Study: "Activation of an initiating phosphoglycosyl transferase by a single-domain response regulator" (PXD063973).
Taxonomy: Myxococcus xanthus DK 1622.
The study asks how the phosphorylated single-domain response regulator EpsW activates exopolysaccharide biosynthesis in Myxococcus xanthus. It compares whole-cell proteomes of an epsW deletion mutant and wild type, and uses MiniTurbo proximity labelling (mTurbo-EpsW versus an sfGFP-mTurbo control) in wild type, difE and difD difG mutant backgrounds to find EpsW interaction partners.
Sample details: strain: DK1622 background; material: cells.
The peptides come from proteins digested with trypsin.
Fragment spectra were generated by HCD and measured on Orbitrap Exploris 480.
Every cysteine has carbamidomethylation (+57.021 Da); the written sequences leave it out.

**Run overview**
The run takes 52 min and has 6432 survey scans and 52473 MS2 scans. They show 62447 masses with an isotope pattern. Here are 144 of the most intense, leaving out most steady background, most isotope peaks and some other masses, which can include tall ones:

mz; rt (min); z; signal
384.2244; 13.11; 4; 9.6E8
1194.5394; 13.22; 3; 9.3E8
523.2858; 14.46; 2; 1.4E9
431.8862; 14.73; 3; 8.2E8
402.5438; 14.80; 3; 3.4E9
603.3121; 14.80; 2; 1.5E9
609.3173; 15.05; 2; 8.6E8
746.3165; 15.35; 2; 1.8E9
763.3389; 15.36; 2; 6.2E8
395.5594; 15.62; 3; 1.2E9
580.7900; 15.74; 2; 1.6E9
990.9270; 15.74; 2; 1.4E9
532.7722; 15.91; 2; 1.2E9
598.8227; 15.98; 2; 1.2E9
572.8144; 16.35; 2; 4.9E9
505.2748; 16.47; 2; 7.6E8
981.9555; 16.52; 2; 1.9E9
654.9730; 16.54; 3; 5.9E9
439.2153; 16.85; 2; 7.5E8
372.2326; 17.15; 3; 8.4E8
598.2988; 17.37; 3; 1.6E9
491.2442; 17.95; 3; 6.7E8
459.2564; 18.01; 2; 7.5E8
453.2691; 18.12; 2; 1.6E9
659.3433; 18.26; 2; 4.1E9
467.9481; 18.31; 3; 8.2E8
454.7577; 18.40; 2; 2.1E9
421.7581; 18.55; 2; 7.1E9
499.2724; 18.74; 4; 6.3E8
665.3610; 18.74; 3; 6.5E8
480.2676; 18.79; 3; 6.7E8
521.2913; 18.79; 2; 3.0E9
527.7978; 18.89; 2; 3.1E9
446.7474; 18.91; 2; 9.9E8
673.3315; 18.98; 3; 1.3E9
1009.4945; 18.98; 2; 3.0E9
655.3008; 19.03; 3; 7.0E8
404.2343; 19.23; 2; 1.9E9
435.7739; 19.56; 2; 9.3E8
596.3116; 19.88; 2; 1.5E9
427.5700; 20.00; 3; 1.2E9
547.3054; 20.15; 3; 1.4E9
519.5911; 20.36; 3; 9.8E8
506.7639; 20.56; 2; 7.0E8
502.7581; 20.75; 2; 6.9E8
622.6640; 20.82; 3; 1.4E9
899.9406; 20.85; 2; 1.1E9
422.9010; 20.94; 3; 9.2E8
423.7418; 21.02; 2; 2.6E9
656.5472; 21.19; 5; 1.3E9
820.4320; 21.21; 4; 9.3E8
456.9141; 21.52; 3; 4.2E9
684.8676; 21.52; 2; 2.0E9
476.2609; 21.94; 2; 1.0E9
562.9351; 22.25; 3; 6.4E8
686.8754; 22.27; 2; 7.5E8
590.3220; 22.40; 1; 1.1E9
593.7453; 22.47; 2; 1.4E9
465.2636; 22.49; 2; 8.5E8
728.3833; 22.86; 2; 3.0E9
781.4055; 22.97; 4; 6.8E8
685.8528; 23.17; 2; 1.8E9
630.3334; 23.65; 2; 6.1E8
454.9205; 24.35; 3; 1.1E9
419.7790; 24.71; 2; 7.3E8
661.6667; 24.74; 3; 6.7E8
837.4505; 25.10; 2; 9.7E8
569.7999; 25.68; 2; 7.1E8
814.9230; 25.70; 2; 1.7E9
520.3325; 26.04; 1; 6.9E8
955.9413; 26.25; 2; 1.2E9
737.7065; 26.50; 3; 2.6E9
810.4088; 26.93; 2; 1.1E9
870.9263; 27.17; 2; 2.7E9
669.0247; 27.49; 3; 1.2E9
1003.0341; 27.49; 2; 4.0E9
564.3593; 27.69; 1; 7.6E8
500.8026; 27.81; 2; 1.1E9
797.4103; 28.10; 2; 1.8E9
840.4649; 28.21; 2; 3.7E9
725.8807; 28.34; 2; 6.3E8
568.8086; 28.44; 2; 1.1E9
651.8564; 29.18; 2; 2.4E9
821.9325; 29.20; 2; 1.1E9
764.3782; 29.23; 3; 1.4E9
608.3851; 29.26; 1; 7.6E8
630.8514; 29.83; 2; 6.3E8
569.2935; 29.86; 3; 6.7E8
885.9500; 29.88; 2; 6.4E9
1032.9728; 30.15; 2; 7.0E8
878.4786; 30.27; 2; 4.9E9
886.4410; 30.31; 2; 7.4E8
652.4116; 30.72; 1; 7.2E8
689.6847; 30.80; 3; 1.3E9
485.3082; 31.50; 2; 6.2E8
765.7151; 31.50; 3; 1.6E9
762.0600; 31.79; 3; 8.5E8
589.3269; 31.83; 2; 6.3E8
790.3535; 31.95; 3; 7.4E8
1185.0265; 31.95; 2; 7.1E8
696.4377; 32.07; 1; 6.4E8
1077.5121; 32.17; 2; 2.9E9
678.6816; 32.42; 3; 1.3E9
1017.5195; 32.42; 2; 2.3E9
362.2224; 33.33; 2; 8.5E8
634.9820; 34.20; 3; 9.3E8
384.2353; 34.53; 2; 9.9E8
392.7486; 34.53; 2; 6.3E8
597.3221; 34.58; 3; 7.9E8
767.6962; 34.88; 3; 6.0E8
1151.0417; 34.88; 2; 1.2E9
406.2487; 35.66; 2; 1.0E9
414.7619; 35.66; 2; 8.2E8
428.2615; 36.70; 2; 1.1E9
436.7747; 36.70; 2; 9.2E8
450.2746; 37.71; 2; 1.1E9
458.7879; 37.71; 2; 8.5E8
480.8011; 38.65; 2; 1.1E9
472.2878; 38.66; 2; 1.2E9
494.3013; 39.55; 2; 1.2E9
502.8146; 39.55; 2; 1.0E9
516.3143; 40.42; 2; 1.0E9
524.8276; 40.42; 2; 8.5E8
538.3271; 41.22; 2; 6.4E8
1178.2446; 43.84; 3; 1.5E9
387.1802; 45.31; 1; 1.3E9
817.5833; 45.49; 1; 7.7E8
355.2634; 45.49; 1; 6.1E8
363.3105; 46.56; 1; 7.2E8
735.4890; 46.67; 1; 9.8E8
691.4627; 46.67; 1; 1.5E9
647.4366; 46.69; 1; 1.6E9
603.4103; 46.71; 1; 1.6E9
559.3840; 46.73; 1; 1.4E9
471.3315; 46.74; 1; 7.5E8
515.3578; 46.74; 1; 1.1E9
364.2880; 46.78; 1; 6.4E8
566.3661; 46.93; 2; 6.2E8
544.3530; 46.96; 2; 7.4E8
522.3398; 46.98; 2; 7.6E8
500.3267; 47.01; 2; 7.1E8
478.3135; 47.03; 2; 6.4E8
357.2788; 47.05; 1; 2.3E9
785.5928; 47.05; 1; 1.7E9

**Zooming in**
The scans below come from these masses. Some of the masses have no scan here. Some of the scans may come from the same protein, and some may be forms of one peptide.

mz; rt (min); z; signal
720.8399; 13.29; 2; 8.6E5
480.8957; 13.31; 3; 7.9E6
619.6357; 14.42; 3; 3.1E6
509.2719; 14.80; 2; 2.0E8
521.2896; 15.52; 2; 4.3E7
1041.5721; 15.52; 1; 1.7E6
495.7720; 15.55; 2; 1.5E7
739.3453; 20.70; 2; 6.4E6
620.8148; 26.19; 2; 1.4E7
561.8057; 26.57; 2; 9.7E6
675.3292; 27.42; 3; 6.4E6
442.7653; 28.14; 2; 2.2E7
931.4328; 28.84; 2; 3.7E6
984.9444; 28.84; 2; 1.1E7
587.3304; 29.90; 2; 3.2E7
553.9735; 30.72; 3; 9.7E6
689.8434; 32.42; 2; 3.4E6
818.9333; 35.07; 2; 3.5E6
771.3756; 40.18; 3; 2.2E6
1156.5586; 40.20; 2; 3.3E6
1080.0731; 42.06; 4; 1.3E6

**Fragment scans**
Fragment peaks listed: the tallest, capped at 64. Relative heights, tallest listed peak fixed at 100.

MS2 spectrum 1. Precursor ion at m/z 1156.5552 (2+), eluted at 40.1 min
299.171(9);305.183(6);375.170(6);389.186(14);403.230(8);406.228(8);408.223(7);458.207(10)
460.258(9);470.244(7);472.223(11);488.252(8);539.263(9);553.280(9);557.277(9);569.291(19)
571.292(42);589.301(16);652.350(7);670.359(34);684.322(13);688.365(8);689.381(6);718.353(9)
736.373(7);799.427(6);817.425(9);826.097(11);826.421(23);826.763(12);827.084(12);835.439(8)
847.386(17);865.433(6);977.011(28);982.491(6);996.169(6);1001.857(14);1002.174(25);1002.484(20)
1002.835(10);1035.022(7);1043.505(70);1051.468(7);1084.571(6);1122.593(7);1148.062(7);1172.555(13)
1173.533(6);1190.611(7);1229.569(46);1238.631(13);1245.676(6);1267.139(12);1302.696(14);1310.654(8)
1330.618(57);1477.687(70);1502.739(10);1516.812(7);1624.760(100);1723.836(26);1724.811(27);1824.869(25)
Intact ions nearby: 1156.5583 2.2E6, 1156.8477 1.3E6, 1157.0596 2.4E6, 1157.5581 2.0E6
Annotated peaks:
305.18 → y3
406.23 → y4
569.29 → y5
684.32 → y6
847.39 → y7
1043.51 → y9
1172.56 → y10
1229.57 → y11
1330.62 → y12
1477.69 → y13
1624.76 → y14
1723.84 → y15
1824.87 → y16
375.17 → b4
488.25 → b5
589.30 → b6
688.37 → b7
835.44 → b8
982.49 → b9
470.24 → b5-18
571.29 → b6-18
670.36 → b7-18
817.43 → b8-18
460.26 → a5
1148.06 → precursor-17^2+
389.19 → int. GSML
Match: VGSMLTVFFTGEPVYDYTSAK
Confidence: 0.90
Next best: none found
Protein: Glutamate-1-semialdehyde 2,1-aminomutase (hemL, Q1DFA7)

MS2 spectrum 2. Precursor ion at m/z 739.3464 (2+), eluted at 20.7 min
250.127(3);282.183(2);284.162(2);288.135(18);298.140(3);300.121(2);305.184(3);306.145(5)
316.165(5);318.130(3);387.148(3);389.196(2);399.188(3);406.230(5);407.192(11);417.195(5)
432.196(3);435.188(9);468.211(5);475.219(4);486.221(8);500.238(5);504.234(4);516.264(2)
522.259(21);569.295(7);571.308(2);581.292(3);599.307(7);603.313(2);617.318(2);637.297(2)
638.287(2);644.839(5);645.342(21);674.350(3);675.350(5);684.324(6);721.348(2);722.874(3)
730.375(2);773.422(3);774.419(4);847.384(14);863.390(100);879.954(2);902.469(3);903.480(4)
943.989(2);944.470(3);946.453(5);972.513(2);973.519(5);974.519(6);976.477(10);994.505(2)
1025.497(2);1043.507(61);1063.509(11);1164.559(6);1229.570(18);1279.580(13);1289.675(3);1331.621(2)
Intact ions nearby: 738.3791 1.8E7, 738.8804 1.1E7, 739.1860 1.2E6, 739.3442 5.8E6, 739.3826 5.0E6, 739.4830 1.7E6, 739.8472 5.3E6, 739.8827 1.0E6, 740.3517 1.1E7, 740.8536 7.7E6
Compared with scan 1, the neutral mass is about 834.42 Da lighter. The peaks in common include that scan's y3, y4, y5, y6, y7, y9 and y11.
Annotated peaks:
305.18 → y3
406.23 → y4
569.30 → y5
684.32 → y6
847.38 → y7
946.45 → y8
1043.51 → y9
522.26 → y9^2+
1229.57 → y11
306.15 → b3
435.19 → b4
1025.50 → y9-18
288.14 → b3-18
407.19 → a4
475.22 → int. PVYD
638.29 → int. PVYDY
Match: FTGEPVYDYTSAK
Confidence: 0.99
Next best: none found
Protein: Glutamate-1-semialdehyde 2,1-aminomutase (hemL, Q1DFA7)

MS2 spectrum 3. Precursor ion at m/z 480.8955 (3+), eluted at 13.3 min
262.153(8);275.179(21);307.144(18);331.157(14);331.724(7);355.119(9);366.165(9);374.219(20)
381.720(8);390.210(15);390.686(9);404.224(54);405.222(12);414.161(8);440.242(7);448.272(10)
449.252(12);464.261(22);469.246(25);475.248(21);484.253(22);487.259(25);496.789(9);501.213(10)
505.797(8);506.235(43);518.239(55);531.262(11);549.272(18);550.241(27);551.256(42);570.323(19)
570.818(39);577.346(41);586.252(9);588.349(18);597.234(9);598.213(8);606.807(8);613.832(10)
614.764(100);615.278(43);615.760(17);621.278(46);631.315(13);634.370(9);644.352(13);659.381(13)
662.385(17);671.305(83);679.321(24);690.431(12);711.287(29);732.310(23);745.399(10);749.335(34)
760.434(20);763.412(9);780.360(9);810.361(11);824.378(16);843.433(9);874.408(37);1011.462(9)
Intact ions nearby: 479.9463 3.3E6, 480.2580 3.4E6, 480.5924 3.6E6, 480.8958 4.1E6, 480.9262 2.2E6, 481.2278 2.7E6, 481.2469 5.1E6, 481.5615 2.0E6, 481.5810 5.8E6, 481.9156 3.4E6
Annotated peaks:
307.14 → y2
518.24 → y4
874.41 → y8
1011.46 → y9
506.24 → y9^2+
586.25 → y10^2+
614.76 → y11^2+
671.31 → y12^2+
810.36 → b8
501.21 → y4-17
355.12 → int. GCH
Match: VLGCHGGELPNCK
Confidence: 0.99
Next best: none found
Protein: cAMP phosphodiesterases class-II (MXAN_2703, Q1D8V3)
Apparently also in the isolation window: VVHQIIQACQSR, 3+, precursor 480.26. Ions: y2 262.15, y3 390.21, b4 464.26, y4 550.24, b5 577.35, y5 621.28, b6 690.43, y6 749.34

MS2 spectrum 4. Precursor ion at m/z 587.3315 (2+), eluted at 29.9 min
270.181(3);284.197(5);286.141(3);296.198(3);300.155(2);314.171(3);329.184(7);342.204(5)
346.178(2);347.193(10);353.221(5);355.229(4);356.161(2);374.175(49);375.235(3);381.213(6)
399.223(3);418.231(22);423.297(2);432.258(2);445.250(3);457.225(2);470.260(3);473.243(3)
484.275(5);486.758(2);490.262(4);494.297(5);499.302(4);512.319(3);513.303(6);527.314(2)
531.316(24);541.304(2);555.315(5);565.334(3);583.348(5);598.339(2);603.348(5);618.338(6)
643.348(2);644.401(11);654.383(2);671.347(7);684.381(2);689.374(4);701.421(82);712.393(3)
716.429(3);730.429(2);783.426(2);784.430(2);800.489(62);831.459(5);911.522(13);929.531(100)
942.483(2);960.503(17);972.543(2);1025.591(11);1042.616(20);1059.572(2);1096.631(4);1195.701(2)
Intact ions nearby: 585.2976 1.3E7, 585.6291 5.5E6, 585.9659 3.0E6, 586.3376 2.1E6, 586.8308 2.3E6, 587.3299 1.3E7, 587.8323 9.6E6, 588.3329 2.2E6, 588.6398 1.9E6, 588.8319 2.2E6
Annotated peaks:
347.19 → y3
418.23 → y4
531.32 → y5
644.40 → y6
701.42 → y7
800.49 → y8
929.53 → y9
1042.62 → y10
374.18 → b3
473.24 → b4
643.35 → b6
329.18 → y3-18
513.30 → y5-18
911.52 → y9-18
1025.59 → y10-17
356.16 → b3-18
346.18 → a3
445.25 → a4
270.18 → int. VGL
284.20 → int. GLL
286.14 → int. EVG
314.17 → int. LAE
342.20 → int. LEV
399.22 → int. LEVG
Match: MLEVGLLAEAK
Confidence: 0.99
Next best: none found
Protein: Glutamate-1-semialdehyde 2,1-aminomutase (hemL, Q1DFA7)

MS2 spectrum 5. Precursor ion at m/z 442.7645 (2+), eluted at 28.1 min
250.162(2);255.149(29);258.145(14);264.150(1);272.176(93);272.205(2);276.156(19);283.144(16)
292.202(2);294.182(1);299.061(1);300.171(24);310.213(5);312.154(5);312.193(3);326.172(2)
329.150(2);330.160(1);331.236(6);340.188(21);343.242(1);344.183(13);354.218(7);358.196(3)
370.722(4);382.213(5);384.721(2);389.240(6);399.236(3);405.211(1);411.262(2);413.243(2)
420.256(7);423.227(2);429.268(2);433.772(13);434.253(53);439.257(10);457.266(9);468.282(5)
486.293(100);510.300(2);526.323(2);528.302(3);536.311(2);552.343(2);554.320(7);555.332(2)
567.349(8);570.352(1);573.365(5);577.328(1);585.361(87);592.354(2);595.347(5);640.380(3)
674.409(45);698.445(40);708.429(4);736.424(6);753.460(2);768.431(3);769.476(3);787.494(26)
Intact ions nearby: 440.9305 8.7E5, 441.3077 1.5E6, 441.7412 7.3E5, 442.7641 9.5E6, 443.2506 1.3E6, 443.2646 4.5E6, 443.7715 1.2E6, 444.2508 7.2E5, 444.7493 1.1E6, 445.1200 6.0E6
Annotated peaks:
276.16 → y2
389.24 → y3
486.29 → y4
585.36 → y5
698.45 → y6
300.17 → b2
399.24 → b3
258.15 → y2-18
468.28 → y4-18
567.35 → y5-18
272.18 → a2
434.25 → precursor-17^2+
310.21 → int. IVP
340.19 → int. PLE
439.26 → int. VPLE
Match: WIVPLEK
Confidence: 0.99
Next best: none found
Protein: ATPase AAA-type core domain-containing protein (MXAN_2986, Q1D828)

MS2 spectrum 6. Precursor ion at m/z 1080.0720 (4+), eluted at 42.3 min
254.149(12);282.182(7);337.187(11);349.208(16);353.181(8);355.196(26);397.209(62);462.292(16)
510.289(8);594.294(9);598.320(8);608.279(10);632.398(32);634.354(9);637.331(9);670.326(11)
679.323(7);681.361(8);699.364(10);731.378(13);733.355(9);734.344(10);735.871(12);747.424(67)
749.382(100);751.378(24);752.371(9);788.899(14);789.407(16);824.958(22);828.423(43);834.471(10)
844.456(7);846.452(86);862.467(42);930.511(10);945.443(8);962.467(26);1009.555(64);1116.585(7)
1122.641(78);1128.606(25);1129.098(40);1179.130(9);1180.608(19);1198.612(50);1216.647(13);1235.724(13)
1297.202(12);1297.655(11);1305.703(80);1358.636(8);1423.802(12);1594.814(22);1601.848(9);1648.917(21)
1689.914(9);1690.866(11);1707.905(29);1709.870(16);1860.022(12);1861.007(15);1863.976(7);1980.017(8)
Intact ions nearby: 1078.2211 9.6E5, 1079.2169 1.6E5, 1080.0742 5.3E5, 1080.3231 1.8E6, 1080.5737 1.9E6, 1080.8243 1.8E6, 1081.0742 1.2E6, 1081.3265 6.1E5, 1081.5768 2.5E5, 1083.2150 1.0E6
Annotated peaks: none made
Match: no reliable match

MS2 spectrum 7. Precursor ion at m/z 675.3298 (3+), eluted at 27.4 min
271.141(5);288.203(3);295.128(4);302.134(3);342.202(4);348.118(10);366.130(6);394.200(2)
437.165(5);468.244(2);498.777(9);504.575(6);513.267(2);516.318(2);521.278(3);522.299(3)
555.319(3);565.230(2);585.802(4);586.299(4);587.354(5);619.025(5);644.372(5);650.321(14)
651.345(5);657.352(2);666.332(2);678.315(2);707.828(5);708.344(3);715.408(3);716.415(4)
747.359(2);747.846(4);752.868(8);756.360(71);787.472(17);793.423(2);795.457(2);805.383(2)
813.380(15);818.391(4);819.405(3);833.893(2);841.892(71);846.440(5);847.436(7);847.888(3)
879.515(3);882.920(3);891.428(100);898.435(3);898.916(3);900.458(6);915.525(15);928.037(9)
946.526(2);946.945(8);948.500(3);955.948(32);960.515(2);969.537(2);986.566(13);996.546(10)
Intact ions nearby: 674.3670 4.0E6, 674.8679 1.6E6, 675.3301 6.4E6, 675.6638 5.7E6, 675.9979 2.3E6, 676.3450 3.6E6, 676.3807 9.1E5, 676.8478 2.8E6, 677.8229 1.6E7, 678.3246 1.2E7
Annotated peaks:
522.30 → y4
651.35 → y5
521.28 → y8^2+
585.80 → y9^2+
650.32 → y10^2+
707.83 → y11^2+
756.36 → y12^2+
813.38 → y13^2+
841.89 → y14^2+
891.43 → y15^2+
955.95 → y16^2+
342.20 → b3
513.27 → b5
747.36 → y12-18^2+
747.85 → y12-17^2+
882.92 → y15-17^2+
946.95 → y16-18^2+
678.32 → b12-18^2+
271.14 → int. VGN
586.30 → y9^2+ isotope
Match: IEVGNPDEEAYREIFSR
Confidence: 0.99
Next best: none found
Protein: ATPase AAA-type core domain-containing protein (MXAN_2986, Q1D828)

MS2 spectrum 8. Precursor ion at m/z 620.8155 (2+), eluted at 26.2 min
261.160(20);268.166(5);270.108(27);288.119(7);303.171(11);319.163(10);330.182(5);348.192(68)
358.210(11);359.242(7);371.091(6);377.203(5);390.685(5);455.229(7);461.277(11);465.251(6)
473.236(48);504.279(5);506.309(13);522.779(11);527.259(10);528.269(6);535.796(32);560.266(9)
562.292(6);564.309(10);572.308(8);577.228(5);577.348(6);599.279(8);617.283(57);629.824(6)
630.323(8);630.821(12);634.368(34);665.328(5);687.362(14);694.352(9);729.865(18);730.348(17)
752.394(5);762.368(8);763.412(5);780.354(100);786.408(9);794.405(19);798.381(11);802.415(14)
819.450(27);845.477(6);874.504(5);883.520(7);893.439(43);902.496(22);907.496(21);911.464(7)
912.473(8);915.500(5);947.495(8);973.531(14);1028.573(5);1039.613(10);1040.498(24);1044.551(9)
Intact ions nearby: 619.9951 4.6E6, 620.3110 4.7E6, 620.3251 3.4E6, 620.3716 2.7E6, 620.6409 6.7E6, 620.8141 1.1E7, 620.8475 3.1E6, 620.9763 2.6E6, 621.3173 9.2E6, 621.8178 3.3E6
Annotated peaks:
319.16 → y3
473.24 → y5
560.27 → y6
617.28 → y7
780.35 → y8
390.69 → y8^2+
893.44 → y9
1040.50 → y10
348.19 → b3
461.28 → b4
599.28 → y7-18
330.18 → b3-18
261.16 → int. LF
270.11 → int. PGN[Deamidated]
Match: SLFLYGSPGN[Deamidated]GK
Confidence: 0.95
Next best: none found
Protein: ATPase AAA-type core domain-containing protein (MXAN_2986, Q1D828)

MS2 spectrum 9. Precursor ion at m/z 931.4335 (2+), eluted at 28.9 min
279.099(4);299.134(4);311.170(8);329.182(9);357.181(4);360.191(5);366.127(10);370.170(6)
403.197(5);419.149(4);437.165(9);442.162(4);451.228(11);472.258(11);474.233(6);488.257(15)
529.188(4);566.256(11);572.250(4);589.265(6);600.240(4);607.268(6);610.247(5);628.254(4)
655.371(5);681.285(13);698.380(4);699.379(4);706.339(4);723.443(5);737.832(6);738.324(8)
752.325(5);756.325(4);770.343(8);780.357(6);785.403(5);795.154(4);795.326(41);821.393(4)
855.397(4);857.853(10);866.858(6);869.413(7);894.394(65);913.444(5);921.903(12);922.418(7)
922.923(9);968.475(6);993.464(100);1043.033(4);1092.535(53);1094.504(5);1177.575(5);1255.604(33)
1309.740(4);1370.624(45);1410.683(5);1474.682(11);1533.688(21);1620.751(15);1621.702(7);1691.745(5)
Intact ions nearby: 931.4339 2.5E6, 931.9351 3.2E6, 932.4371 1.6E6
Annotated peaks:
451.23 → y3
566.26 → y4
681.29 → y5
795.33 → y6
894.39 → y7
993.46 → y8
1092.54 → y9
1255.60 → y10
1370.62 → y11
1533.69 → y12
1691.75 → y14
329.18 → b4
607.27 → b6
770.34 → b7
869.41 → b8
968.48 → b9
311.17 → b4-18
474.23 → b5-18
589.27 → b6-18
752.33 → b7-18
922.42 → precursor-18^2+
922.92 → precursor-17^2+
279.10 → int. YD
366.13 → int. SYD
437.17 → int. ASYD
442.16 → int. YDY
Match: GIASYDYVVVNDDFER
Confidence: 0.99
Next best: none found
Protein: Guanylate kinase (gmk, Q1D3A6)

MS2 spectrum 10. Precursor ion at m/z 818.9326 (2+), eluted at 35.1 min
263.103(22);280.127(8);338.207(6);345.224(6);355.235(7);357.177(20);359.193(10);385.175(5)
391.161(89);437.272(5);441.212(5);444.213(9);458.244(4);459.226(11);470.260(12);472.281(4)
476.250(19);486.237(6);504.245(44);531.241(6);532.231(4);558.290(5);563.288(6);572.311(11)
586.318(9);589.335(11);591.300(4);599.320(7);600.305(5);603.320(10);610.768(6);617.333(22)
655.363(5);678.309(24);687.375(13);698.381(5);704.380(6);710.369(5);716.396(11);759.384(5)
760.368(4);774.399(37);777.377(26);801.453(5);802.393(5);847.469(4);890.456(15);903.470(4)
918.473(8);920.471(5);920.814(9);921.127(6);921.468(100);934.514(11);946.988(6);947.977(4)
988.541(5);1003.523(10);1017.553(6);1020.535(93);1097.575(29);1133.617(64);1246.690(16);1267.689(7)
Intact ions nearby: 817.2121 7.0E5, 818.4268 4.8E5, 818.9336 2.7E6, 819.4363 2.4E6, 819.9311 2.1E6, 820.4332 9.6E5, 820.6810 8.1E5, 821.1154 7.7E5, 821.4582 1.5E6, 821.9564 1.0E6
Annotated peaks:
359.19 → y3
472.28 → y4
586.32 → y5
687.38 → y6
774.40 → y7
921.47 → y8
1020.54 → y9
1133.62 → y10
1246.69 → y11
263.10 → b2
391.16 → b3
504.25 → b4
617.33 → b5
716.40 → b6
486.24 → b4-18
599.32 → b5-18
600.31 → b5-17
698.38 → b6-18
476.25 → a4
589.34 → a5
355.24 → int. QLL
357.18 → int. DQL
470.26 → int. DQLL
Match: FDQLLVFSTNLDPK
Confidence: 0.99
Next best: none found
Protein: ATPase AAA-type core domain-containing protein (MXAN_2986, Q1D828)

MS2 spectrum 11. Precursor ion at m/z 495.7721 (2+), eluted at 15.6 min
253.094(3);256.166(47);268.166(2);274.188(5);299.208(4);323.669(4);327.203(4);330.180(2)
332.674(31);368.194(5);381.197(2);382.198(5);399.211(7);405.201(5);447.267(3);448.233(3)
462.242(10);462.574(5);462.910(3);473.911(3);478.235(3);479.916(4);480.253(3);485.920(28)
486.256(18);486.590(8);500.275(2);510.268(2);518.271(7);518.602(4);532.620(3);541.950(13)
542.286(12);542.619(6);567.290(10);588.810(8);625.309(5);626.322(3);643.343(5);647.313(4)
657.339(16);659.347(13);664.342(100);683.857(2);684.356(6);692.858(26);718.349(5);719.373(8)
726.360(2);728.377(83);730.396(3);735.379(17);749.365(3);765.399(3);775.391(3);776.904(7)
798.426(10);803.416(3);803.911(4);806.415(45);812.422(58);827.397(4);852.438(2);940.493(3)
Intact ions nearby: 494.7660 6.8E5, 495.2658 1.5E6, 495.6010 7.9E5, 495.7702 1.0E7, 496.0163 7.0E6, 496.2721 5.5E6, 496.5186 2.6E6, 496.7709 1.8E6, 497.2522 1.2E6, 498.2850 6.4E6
Annotated peaks:
510.27 → y4
567.29 → y5
664.34 → y6
332.67 → y6^2+
735.38 → y7
368.19 → y7^2+
806.42 → y8
256.17 → b3
327.20 → b4
647.31 → y6-17
323.67 → y6-18^2+
718.35 → y7-17
299.21 → a4
Match: ALAAPGTYAR
Confidence: 0.99
Next best: none found
Protein: Glutamate-1-semialdehyde 2,1-aminomutase (hemL, Q1DFA7)

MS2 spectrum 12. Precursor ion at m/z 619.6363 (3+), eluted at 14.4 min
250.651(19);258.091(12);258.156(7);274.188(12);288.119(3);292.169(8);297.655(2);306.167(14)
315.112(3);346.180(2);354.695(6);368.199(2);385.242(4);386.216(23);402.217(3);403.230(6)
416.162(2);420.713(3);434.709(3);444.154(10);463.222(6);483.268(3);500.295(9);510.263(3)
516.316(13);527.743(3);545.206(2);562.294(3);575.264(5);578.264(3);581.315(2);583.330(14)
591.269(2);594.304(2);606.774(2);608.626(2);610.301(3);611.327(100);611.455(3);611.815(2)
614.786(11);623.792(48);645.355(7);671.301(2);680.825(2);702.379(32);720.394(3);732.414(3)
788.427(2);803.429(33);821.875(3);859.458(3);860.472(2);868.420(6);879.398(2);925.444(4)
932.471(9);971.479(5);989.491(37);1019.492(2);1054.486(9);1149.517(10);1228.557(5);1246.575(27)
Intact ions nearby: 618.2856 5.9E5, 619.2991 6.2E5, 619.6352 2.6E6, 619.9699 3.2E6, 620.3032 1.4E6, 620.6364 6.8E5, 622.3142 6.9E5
Annotated peaks:
274.19 → y2
403.23 → y3
516.32 → y4
645.36 → y5
702.38 → y6
803.43 → y7
402.22 → y7^2+
932.47 → y8
989.49 → y9
1149.52 → y10
575.26 → y10^2+
1246.58 → y11
623.79 → y11^2+
258.16 → b2
386.22 → b3
483.27 → b4
611.33 → b5
306.17 → b5^2+
354.70 → b6^2+
868.42 → b7
434.71 → b7^2+
925.44 → b8
463.22 → b8^2+
1054.49 → b9
527.74 → b9^2+
578.26 → b10^2+
606.77 → b11^2+
671.30 → b12^2+
971.48 → y9-18
1228.56 → y11-18
614.79 → y11-18^2+
368.20 → b3-18
594.30 → b5-17
297.66 → b5-17^2+
346.18 → b6-17^2+
583.33 → a5
258.09 → int. PC
288.12 → int. GET
315.11 → int. PCG
444.15 → int. PCGE
545.21 → int. PCGET
Match: TRQPQPCGETGEIEVR
Confidence: 0.99
Next best: none found
Protein: Long-chain fatty acid--CoA ligase (MXAN_7148, Q1CWG2)

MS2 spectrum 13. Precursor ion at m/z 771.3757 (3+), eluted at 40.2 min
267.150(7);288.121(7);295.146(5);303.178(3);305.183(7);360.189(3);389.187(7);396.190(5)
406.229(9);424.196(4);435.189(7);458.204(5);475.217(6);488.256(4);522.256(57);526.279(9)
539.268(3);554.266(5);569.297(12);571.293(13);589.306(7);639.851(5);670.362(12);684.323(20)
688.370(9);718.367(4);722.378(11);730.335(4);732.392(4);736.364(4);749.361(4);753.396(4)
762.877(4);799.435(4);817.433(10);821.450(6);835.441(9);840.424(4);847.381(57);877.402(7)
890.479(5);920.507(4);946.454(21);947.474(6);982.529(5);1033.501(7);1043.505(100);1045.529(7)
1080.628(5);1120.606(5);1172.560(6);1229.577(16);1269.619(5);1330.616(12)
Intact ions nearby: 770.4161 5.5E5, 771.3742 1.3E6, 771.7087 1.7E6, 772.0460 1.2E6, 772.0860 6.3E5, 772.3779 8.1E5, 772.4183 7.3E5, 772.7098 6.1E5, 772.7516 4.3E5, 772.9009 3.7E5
Same neutral mass as scan 1, at another charge and at about the same time. Recurring here: that scan's y4, y5, y6, y7, y9, y10, y11 and y12.
Annotated peaks:
305.18 → y3
406.23 → y4
569.30 → y5
684.32 → y6
847.38 → y7
424.20 → y7^2+
946.45 → y8
1043.51 → y9
522.26 → y9^2+
1172.56 → y10
1229.58 → y11
1330.62 → y12
488.26 → b5
589.31 → b6
688.37 → b7
835.44 → b8
1269.62 → b12
730.34 → y13-18^2+
571.29 → b6-18
670.36 → b7-18
817.43 → b8-18
267.15 → int. FF-28
288.12 → int. TGE
295.15 → int. FF
389.19 → int. GSML
396.19 → int. FFT
435.19 → int. FTGE
475.22 → int. PVYD
Match: VGSMLTVFFTGEPVYDYTSAK
Confidence: 0.99
Next best: none found
Protein: Glutamate-1-semialdehyde 2,1-aminomutase (hemL, Q1DFA7)

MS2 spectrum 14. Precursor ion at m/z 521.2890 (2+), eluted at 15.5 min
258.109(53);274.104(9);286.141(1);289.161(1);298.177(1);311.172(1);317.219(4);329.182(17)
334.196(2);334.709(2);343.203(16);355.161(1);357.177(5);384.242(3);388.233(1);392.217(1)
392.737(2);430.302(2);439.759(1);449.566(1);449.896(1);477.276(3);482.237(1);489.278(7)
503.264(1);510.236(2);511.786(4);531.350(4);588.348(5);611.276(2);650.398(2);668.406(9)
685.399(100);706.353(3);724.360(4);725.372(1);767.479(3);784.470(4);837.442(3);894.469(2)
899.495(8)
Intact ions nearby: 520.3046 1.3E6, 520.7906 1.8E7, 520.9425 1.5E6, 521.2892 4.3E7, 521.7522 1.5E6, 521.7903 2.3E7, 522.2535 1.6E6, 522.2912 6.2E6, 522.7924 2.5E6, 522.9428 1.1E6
Annotated peaks:
289.16 → y2
388.23 → y3
489.28 → y4
588.35 → y5
685.40 → y6
343.20 → y6^2+
784.47 → y7
392.74 → y7^2+
899.50 → y8
258.11 → b3
357.18 → b4
334.20 → y6-18^2+
329.18 → a4
286.14 → int. ADV
298.18 → int. PVT
Match: AADVPVTVNR
Confidence: 0.99
Next best: none found
Protein: Glutamate-1-semialdehyde 2,1-aminomutase (hemL, Q1DFA7)
Apparently also in the isolation window: SGEVHTLLGK, 2+, precursor 520.79. Ions: b3 274.10, y3 317.22, y4 430.30, y5 531.35, b6 611.28, y6 668.41, b7 724.36, y7 767.48, b8 837.44, b9 894.47

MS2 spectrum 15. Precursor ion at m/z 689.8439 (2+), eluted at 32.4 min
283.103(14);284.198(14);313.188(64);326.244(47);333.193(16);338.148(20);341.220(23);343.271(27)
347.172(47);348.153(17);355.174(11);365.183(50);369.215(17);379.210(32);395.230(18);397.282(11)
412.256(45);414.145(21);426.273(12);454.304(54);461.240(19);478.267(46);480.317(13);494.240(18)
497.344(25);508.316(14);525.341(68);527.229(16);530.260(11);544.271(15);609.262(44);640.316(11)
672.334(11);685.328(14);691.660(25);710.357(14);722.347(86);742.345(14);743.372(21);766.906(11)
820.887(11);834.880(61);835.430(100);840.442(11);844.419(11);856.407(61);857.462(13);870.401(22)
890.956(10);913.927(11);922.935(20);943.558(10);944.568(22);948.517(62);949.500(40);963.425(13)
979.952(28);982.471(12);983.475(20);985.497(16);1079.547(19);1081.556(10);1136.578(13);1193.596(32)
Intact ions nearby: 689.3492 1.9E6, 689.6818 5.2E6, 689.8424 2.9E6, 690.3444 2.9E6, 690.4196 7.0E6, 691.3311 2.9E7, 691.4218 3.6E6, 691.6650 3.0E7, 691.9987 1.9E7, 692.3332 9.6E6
Annotated peaks:
379.21 → y3
494.24 → y4
609.26 → y5
722.35 → y6
835.43 → y7
948.52 → y8
1079.55 → y9
1136.58 → y10
1193.60 → y11
283.10 → b4-17
414.15 → b5-17
527.23 → b6-17
640.32 → b7-17
982.47 → b10-18
Match: ANGGMLLIDDFGR
Confidence: 0.98
Next best: none found
Protein: ATPase AAA-type core domain-containing protein (MXAN_2986, Q1D828)

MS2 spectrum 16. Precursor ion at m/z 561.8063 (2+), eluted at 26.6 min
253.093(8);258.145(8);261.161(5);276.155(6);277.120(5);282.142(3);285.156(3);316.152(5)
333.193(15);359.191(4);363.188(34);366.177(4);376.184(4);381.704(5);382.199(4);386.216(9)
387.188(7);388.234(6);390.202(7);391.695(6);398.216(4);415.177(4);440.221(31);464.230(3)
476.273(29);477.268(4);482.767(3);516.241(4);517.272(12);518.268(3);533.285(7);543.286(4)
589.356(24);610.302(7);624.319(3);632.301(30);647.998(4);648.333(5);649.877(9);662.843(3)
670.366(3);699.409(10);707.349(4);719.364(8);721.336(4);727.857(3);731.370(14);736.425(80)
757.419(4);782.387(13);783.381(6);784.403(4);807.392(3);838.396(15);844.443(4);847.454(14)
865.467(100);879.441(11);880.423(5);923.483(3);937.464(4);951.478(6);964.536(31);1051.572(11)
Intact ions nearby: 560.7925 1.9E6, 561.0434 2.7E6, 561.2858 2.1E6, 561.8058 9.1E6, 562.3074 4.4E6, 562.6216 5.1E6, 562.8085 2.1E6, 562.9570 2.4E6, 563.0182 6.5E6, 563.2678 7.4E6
Annotated peaks:
276.16 → y2
363.19 → y3
476.27 → y4
589.36 → y5
736.43 → y6
865.47 → y7
964.54 → y8
482.77 → y8^2+
1051.57 → y9
258.15 → b3
387.19 → b4
847.45 → b8
516.24 → b5-18
359.19 → a4
261.16 → int. FI
277.12 → int. EF
316.15 → int. SVE
376.18 → int. VEF
390.20 → int. EFI
Match: ASVEFILSEK
Confidence: 0.99
Next best: none found
Protein: ATPase AAA-type core domain-containing protein (MXAN_2986, Q1D828)

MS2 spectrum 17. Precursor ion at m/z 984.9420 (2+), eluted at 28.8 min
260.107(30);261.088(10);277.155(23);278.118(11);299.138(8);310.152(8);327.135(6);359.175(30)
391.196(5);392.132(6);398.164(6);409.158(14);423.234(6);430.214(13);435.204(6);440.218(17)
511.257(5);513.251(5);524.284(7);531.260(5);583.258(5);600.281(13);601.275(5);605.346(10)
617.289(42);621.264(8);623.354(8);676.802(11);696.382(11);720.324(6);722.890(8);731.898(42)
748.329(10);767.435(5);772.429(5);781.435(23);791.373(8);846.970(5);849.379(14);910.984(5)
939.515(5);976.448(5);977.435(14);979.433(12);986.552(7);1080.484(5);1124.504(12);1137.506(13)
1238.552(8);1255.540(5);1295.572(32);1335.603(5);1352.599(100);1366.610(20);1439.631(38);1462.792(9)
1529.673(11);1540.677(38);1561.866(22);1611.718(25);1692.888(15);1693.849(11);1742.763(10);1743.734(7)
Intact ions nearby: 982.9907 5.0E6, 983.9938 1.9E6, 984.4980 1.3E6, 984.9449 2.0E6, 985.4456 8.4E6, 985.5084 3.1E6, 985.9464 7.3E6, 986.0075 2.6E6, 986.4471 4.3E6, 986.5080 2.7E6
Annotated peaks:
435.20 → y3
621.26 → y5
791.37 → y7
979.43 → y9
1080.48 → y10
1137.51 → y11
1238.55 → y12
1295.57 → y13
1366.61 → y14
1529.67 → y15
277.16 → b2
440.22 → b3
Match: YLYYAGTGTGMGIADEMR
Confidence: 0.99
Next best: none found
Protein: ATPase AAA-type core domain-containing protein (MXAN_2986, Q1D828)

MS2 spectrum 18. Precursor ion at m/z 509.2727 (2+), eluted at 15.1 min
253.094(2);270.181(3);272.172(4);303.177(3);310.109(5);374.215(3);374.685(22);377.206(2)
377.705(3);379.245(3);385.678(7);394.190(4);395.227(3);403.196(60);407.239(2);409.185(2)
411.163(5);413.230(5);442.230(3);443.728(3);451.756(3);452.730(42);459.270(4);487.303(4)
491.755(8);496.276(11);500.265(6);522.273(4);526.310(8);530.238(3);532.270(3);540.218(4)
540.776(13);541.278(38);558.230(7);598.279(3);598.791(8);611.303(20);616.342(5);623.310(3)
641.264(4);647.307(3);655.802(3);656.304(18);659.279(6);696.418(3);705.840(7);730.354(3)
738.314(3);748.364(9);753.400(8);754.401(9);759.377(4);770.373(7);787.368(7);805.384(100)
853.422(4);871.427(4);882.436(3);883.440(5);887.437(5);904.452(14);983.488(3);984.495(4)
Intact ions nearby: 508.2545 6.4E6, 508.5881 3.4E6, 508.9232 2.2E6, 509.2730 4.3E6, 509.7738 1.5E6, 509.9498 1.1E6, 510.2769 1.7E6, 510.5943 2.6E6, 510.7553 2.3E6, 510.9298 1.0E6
Annotated peaks: none made
Match: no reliable match

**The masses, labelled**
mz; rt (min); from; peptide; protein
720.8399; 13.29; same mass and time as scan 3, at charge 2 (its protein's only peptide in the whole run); VLGCHGGELPNCK; cAMP phosphodiesterases class-II (Q1D8V3) (rests on one peptide)
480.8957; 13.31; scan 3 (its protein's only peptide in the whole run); VLGCHGGELPNCK; cAMP phosphodiesterases class-II (Q1D8V3) (rests on one peptide)
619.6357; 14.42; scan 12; TRQPQPCGETGEIEVR; Long-chain fatty acid--CoA ligase (Q1CWG2)
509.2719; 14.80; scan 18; unknown; -
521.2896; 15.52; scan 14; AADVPVTVNR; hemL
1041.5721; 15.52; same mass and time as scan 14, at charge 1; AADVPVTVNR; hemL
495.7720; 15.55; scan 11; ALAAPGTYAR; hemL
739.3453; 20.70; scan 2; FTGEPVYDYTSAK; hemL
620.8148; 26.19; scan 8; SLFLYGSPGN[Deamidated]GK; ATPase AAA-type core domain-containing protein (Q1D828)
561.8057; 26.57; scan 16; ASVEFILSEK; ATPase AAA-type core domain-containing protein (Q1D828)
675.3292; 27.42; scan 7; IEVGNPDEEAYREIFSR; ATPase AAA-type core domain-containing protein (Q1D828)
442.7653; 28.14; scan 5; WIVPLEK; ATPase AAA-type core domain-containing protein (Q1D828)
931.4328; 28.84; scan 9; GIASYDYVVVNDDFER; gmk
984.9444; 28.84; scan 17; YLYYAGTGTGMGIADEMR; ATPase AAA-type core domain-containing protein (Q1D828)
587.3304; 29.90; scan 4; MLEVGLLAEAK; hemL
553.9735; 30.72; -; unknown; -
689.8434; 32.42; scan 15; ANGGMLLIDDFGR; ATPase AAA-type core domain-containing protein (Q1D828)
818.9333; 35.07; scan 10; FDQLLVFSTNLDPK; ATPase AAA-type core domain-containing protein (Q1D828)
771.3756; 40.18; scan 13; VGSMLTVFFTGEPVYDYTSAK; hemL
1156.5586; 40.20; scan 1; VGSMLTVFFTGEPVYDYTSAK; hemL
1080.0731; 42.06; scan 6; unknown; -

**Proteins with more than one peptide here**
- Scans 1, 2, 4, 11, 13 and 14: 5 peptides of Glutamate-1-semialdehyde 2,1-aminomutase (hemL, Q1DFA7). These scans cover residues 316-325 and 332-373 of its 431 residues.
- Scans 5, 7, 8, 10, 15, 16 and 17: 7 peptides of ATPase AAA-type core domain-containing protein (MXAN_2986, Q1D828). These scans cover residues 49-66, 97-106, 176-187, 285-297, 309-315, 332-345 and 360-376 of its 446 residues.